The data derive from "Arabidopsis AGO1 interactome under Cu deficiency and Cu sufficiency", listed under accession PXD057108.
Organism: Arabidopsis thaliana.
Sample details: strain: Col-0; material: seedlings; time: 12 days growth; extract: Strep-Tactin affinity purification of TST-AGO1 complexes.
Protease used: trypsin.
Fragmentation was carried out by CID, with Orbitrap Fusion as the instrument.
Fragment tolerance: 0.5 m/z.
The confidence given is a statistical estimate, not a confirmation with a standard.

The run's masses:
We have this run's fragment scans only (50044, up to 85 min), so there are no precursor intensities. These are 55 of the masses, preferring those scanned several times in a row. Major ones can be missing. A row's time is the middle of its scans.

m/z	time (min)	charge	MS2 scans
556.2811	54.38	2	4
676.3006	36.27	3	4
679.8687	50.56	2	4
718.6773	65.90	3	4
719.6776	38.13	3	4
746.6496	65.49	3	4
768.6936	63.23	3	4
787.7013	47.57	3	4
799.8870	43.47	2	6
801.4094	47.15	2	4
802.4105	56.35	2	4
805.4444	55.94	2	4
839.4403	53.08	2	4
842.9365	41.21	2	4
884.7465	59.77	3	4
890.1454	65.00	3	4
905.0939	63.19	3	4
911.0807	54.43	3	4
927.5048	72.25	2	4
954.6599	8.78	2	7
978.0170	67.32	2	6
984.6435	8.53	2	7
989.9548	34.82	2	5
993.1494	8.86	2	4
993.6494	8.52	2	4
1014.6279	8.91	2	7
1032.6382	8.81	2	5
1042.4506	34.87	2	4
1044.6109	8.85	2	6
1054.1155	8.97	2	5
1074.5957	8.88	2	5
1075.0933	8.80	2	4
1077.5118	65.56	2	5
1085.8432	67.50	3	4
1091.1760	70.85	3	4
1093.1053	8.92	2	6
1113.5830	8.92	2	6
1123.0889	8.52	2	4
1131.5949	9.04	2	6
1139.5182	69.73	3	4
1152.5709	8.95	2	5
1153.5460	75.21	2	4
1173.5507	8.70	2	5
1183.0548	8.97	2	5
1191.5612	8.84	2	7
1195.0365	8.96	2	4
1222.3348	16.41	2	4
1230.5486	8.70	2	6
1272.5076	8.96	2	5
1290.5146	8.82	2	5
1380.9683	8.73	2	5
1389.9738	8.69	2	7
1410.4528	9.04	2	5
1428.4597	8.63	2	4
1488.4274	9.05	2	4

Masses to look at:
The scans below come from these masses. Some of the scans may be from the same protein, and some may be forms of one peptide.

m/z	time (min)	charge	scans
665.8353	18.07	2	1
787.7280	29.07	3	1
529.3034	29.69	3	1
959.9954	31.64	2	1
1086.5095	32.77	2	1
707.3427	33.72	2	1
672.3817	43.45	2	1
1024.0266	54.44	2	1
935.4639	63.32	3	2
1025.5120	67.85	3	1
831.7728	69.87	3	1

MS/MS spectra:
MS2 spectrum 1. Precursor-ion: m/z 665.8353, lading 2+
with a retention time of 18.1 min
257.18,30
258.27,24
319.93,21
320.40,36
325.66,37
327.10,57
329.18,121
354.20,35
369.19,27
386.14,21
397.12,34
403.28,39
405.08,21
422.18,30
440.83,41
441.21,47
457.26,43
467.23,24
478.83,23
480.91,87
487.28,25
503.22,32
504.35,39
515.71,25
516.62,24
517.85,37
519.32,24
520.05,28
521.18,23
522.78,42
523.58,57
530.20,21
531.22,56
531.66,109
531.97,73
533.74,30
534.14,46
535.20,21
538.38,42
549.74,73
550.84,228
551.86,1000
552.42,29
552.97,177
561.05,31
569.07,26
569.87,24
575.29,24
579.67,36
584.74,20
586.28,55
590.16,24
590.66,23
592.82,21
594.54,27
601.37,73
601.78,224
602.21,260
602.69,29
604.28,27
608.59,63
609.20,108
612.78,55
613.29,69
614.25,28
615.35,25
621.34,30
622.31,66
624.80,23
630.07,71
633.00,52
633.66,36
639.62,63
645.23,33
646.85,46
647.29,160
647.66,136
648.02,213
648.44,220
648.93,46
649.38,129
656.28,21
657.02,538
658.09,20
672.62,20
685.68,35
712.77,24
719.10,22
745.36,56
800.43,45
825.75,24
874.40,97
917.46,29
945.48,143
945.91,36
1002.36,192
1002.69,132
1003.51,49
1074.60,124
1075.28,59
Sequences that fit:
1) KKEAEVDSDGPR, probability 0.99
Fragment assignments: 329.18 y3 | 531.22 y5 | 745.36 y7 | 874.40 y8 | 945.48 y9 | 1074.60 y10 | 602.21 y11²⁺ | 257.18 b2 | 457.26 b4 | 586.28 b5 | 800.43 b7 | 1002.36 b9 | 369.19 b3-NH3 | 657.02 precursor-H2O²⁺

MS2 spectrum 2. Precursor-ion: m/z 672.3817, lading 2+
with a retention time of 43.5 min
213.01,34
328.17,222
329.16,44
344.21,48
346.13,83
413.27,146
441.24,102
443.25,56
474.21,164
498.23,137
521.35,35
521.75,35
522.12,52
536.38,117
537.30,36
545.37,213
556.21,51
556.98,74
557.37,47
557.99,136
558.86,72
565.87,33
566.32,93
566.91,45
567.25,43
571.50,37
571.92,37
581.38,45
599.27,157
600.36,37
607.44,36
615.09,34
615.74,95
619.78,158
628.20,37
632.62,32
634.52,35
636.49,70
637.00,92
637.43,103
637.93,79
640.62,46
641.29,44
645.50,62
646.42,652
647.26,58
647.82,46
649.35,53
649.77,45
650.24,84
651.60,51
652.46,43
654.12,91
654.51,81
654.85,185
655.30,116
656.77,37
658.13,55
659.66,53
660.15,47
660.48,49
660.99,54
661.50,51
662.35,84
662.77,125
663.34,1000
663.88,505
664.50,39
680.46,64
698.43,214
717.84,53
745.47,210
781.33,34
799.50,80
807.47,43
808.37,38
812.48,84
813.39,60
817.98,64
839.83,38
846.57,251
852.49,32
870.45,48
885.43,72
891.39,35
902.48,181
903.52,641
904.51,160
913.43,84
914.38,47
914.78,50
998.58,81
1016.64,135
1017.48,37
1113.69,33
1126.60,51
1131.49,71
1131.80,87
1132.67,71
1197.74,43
Sequences that fit:
1) LVDIGTVTAQQAK, probability 0.99
Fragment assignments: 346.13 y3 | 474.21 y4 | 545.37 y5 | 646.42 y6 | 745.47 y7 | 846.57 y8 | 903.52 y9 | 1016.64 y10 | 566.32 y11²⁺ | 328.17 b3 | 441.24 b4 | 498.23 b5 | 599.27 b6 | 698.43 b7 | 799.50 b8 | 870.45 b9 | 998.58 b10 | 1126.60 b11 | 1197.74 b12 | 885.43 y9-H2O | 1113.69 y11-H2O | 581.38 b6-H2O | 680.46 b7-H2O | 852.49 b9-H2O | 413.27 a4 | 663.34 precursor-H2O²⁺ | 600.36 b6 isotope | 647.26 y6 isotope | 904.51 y9 isotope | 1017.48 y10 isotope

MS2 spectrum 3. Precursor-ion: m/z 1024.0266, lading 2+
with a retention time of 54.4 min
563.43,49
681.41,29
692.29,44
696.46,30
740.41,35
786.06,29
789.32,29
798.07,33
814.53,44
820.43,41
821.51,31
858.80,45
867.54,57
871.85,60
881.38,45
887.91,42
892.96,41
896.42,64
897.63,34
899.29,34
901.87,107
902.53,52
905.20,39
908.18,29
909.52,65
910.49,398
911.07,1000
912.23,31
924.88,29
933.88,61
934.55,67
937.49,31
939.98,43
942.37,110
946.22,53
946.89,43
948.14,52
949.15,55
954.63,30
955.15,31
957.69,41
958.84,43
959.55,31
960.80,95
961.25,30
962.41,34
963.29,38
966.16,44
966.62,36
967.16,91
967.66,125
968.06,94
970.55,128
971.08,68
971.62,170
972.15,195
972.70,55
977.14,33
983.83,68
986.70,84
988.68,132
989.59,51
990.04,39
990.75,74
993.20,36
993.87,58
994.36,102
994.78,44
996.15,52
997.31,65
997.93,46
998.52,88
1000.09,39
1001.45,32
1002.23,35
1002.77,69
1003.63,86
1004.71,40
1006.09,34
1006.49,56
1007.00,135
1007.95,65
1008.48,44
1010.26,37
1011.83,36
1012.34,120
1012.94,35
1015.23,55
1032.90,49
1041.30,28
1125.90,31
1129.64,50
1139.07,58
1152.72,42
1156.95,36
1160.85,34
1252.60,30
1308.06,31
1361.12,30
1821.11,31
Sequences that fit: no peptide assigned

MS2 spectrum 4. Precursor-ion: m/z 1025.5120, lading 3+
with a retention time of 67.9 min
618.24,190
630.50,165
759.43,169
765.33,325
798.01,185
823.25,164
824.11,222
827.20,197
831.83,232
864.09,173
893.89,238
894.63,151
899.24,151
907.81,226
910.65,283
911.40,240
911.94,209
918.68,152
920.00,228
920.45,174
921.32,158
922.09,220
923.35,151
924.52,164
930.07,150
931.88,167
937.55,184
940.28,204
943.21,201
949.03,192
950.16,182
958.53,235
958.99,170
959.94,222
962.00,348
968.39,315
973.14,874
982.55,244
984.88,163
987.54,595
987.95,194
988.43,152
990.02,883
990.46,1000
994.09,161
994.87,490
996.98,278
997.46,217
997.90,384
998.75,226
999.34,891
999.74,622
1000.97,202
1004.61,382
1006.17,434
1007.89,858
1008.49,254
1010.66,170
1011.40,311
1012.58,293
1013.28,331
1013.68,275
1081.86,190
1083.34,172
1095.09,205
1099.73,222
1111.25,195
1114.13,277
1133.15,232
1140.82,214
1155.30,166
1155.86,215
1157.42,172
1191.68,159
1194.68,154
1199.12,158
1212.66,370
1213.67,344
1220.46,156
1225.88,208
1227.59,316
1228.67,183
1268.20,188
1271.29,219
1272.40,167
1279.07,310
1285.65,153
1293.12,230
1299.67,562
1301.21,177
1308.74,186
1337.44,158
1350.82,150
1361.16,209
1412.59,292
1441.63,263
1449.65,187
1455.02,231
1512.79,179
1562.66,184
Sequences that fit:
1) C(+57.02)DVDIRKDLYGNIVLSGGTTMFSGIADR isolated at M+1, probability 0.98
Fragment assignments: 618.24 y6 | 765.33 y7 | 997.46 y9 | 1212.66 y12 | 1299.67 y13 | 759.43 b6 | 1449.65 b12 | 831.83 b14²⁺ | 931.88 b16²⁺ | 1155.30 b21²⁺ | 1213.67 y12 isotope

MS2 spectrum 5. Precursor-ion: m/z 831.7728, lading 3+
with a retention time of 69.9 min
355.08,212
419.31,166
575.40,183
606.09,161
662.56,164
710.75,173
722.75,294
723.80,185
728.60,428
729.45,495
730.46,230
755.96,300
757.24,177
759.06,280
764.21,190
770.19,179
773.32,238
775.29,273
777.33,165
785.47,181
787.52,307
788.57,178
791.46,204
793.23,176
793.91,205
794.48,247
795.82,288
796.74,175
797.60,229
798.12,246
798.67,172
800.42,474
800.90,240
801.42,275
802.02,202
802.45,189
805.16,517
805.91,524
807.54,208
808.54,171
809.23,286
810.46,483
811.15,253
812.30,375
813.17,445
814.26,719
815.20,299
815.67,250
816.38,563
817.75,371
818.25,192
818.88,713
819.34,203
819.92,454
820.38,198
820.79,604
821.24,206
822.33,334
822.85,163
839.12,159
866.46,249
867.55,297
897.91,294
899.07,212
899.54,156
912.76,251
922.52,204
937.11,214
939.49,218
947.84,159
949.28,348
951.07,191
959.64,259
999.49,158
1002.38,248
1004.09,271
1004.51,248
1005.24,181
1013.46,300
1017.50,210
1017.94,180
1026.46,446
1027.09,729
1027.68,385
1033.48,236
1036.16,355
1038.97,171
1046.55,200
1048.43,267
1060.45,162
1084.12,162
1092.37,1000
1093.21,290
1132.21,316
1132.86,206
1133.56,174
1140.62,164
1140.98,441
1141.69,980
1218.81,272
Sequences that fit:
1) LVDIGTVTAQQAKDWGFSGVMLR isolated at M+1, probability 0.65
Fragment assignments: 419.31 y3 | 575.40 y5 | 662.56 y6 | 866.46 y8 | 812.30 y14²⁺ | 897.91 y16²⁺ | 1026.46 y19²⁺ | 1140.98 y21²⁺ | 814.26 b15²⁺ | 959.64 b18²⁺ | 791.46 y7-H2O

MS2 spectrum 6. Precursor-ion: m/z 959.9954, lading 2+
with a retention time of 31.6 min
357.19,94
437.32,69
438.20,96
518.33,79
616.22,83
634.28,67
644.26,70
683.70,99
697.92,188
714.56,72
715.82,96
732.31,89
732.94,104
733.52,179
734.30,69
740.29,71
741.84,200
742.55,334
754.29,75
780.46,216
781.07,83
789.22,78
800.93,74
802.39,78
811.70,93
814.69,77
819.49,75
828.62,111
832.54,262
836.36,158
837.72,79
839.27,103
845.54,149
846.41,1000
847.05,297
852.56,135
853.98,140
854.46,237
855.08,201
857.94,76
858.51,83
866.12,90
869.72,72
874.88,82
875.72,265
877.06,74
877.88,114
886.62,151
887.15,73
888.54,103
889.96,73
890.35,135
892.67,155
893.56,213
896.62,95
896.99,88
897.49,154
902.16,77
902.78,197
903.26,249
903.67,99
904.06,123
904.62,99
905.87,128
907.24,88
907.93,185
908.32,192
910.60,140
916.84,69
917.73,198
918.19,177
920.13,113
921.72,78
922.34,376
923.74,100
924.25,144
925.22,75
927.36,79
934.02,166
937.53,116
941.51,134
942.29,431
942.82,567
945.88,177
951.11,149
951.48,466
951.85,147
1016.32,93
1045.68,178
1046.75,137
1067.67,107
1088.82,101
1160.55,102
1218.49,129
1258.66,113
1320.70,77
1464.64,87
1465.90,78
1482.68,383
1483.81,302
Sequences that fit:
1) VISHPQGLAQC(+57.02)EHTLTK, probability 0.99
Fragment assignments: 888.54 y7 | 1016.32 y8 | 1482.68 y13 | 741.84 y13²⁺ | 853.98 y15²⁺ | 910.60 y16²⁺ | 437.32 b4 | 832.54 b8 | 903.26 b9 | 1320.70 b12 | 1464.64 y13-H2O | 644.26 b6-H2O | 634.28 a6 | 951.11 precursor-H2O²⁺ | 1483.81 y13 isotope

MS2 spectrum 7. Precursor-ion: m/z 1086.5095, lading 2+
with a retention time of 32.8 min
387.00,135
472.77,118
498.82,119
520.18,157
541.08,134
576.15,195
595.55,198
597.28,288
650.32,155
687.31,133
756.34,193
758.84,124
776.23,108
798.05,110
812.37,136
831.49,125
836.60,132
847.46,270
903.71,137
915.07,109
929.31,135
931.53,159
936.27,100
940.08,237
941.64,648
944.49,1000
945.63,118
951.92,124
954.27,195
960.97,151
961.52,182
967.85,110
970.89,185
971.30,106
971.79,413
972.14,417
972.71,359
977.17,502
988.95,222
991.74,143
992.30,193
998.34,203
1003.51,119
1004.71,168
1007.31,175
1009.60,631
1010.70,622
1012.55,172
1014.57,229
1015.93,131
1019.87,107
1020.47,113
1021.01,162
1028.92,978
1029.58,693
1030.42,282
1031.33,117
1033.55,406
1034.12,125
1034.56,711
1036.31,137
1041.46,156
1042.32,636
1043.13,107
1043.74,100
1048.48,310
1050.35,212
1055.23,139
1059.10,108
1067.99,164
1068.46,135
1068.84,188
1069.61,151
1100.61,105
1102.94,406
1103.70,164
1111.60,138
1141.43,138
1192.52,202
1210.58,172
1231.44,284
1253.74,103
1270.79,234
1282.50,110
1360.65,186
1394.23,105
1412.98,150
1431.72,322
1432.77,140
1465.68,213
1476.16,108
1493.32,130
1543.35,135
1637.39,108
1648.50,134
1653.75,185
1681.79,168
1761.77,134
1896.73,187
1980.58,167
Sequences that fit:
1) SSNTTSYAEESAPSQIKDTR, probability 0.99
Fragment assignments: 847.46 y7 | 944.49 y8 | 1102.94 y10 | 1231.44 y11 | 1360.65 y12 | 1431.72 y13 | 798.05 y14²⁺ | 1681.79 y15 | 812.37 b8 | 941.64 b9 | 1653.75 b16 | 1896.73 b18 | 1210.58 b12-H2O | 945.63 y8 isotope | 1432.77 y13 isotope

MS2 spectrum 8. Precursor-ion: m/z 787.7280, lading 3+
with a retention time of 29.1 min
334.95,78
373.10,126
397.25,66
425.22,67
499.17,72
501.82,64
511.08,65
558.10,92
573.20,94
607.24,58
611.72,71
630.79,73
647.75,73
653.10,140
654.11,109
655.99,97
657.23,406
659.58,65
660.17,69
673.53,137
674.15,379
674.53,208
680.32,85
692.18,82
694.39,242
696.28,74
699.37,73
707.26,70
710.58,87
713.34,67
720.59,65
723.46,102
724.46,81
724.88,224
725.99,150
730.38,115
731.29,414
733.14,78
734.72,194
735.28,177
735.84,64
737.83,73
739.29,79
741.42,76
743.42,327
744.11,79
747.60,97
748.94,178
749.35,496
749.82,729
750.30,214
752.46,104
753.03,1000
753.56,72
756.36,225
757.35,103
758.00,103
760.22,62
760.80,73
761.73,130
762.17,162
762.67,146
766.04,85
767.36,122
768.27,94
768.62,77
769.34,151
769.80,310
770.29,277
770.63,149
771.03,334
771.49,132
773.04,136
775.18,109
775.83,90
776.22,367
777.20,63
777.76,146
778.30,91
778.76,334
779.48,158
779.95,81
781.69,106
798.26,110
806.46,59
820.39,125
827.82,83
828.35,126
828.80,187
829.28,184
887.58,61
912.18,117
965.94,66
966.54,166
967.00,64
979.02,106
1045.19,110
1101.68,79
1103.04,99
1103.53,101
Sequences that fit:
1) DASRFEPQSPNQHVNPQRPR isolated at M+1, probability 0.60
Fragment assignments: 767.36 y6 | 779.48 y13²⁺ | 965.94 y16²⁺ | 1045.19 b18²⁺ | 749.35 y19³⁺ or y6-H2O | 781.69 precursor-H2O³⁺

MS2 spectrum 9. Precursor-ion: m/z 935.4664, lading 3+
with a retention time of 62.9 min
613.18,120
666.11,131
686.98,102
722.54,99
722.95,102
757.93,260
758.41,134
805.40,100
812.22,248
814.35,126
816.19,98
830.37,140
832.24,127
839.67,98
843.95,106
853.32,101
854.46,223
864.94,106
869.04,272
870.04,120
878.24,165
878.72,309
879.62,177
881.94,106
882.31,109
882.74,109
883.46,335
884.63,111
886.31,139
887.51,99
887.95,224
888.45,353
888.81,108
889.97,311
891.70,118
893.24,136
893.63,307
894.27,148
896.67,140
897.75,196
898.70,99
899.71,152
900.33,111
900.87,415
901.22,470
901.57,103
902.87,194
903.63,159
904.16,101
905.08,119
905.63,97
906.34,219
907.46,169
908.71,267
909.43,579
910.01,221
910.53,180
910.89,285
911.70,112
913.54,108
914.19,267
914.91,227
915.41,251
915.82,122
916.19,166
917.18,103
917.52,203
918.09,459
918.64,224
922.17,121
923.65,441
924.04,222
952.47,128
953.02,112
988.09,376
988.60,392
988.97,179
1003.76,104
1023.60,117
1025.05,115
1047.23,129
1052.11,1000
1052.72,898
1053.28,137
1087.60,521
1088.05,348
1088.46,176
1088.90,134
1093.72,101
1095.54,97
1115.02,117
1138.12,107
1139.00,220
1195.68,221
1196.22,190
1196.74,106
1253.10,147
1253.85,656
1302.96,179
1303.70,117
Sequences that fit:
1) EAVDDTAGAAEFIAANNIRDTAAIASAR, probability 0.99
Fragment assignments: 722.54 y14²⁺ | 757.93 y15²⁺ | 888.45 y17²⁺ | 952.47 y18²⁺ | 988.09 y19²⁺ | 1052.11 y21²⁺ | 1087.60 y22²⁺ | 1138.12 y23²⁺ | 1195.68 y24²⁺ | 1253.10 y25²⁺ | 830.37 b9 | 901.22 b10

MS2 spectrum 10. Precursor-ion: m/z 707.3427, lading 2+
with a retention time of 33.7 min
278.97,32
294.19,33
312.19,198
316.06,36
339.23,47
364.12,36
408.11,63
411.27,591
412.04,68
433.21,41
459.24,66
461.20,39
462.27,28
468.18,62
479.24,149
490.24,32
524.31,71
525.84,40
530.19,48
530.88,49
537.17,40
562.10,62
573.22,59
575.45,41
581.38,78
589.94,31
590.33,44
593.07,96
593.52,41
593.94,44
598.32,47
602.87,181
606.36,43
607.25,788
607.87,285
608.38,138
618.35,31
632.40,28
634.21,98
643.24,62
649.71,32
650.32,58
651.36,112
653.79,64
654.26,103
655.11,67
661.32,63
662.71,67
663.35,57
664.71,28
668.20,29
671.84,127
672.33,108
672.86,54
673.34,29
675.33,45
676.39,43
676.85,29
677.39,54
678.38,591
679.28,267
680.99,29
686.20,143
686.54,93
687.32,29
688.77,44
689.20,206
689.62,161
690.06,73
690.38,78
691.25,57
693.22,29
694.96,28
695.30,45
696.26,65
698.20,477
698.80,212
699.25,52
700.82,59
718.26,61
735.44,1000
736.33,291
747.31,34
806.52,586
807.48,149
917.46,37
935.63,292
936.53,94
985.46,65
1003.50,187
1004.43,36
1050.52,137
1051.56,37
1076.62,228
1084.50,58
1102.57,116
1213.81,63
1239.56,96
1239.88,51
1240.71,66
Sequences that fit:
1) AEYDEAGPGIVHR, probability 0.99
Fragment assignments: 312.19 y2 | 411.27 y3 | 524.31 y4 | 581.38 y5 | 678.38 y6 | 735.44 y7 | 806.52 y8 | 935.63 y9 | 1050.52 y10 | 607.25 y11²⁺ | 671.84 y12²⁺ | 364.12 b3 | 479.24 b4 | 736.33 b7 | 1003.50 b10 | 1102.57 b11 | 1239.56 b12 | 294.19 y2-H2O | 461.20 b4-H2O | 590.33 b5-H2O | 718.26 b7-H2O | 985.46 b10-H2O | 1084.50 b11-H2O | 698.20 precursor-H2O²⁺ | 807.48 y8 isotope | 936.53 y9 isotope | 1004.43 b10 isotope | 1051.56 y10 isotope

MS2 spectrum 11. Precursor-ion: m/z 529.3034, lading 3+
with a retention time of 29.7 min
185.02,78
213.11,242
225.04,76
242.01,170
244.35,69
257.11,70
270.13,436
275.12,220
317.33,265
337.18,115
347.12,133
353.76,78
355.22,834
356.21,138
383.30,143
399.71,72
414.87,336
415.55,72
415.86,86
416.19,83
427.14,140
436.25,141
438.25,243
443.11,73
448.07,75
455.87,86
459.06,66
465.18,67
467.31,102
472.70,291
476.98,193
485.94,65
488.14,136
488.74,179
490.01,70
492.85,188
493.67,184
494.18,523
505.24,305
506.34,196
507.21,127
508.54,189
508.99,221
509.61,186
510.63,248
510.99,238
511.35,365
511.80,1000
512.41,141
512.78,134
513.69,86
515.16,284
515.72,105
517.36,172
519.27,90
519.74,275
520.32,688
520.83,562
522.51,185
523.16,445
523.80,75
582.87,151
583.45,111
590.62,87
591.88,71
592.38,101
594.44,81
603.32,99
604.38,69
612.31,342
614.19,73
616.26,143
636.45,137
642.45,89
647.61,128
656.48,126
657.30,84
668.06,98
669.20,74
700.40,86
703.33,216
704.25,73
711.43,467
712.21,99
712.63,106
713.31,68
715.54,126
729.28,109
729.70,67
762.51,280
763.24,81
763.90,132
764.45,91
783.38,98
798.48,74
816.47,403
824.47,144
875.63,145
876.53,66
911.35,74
Sequences that fit:
1) RPVASTVLEQTEKK, probability 0.99
Fragment assignments: 275.12 y2 | 505.24 y4 | 762.51 y6 | 438.25 y7²⁺ | 715.54 y13²⁺ | 511.35 b5 | 612.31 b6 | 711.43 b7 | 824.47 b8 | 591.88 b11²⁺ | 656.48 b12²⁺ | 257.11 y2-H2O

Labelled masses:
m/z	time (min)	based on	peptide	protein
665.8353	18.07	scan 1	KKEAEVDSDGPR	IF3-1
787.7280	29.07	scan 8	DASRFEPQSPNQHVNPQRPR isolated at M+1 (uncertain)	IF3-1, if the peptide is right
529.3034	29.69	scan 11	RPVASTVLEQTEKK	NUP214
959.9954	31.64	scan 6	VISHPQGLAQC(+57.02)EHTLTK	ADT3 (or a close relative)
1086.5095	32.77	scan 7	SSNTTSYAEESAPSQIKDTR	NUP214
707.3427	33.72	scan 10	AEYDEAGPGIVHR	ACT2 (or a close relative)
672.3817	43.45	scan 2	LVDIGTVTAQQAK	NAD7
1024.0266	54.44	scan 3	unlabelled	-
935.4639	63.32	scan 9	EAVDDTAGAAEFIAANNIRDTAAIASAR	ADT3
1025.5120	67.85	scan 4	C(+57.02)DVDIRKDLYGNIVLSGGTTMFSGIADR isolated at M+1	ACT2 (or a close relative)
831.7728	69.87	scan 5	LVDIGTVTAQQAKDWGFSGVMLR isolated at M+1 (uncertain)	NAD7, if the peptide is right

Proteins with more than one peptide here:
- Scans 4 and 10: 2 peptides of Actin-2 (ACT2, Q96292). These scans cover residues 287-314 and 362-374 of its 377 residues. Each could also come from a close relative.
- Scans 6 and 9: 2 peptides of Arogenate dehydratase 3, chloroplastic (ADT3, Q9ZUY3). These scans cover residues 219-235 and 243-270 of its 424 residues. 1 of the peptides could also come from a close relative.
- Scans 7 and 11: 2 peptides of Nuclear pore complex protein NUP214 (NUP214, F4I1T7). These scans cover residues 1118-1137 and 1151-1164 of its 1819 residues.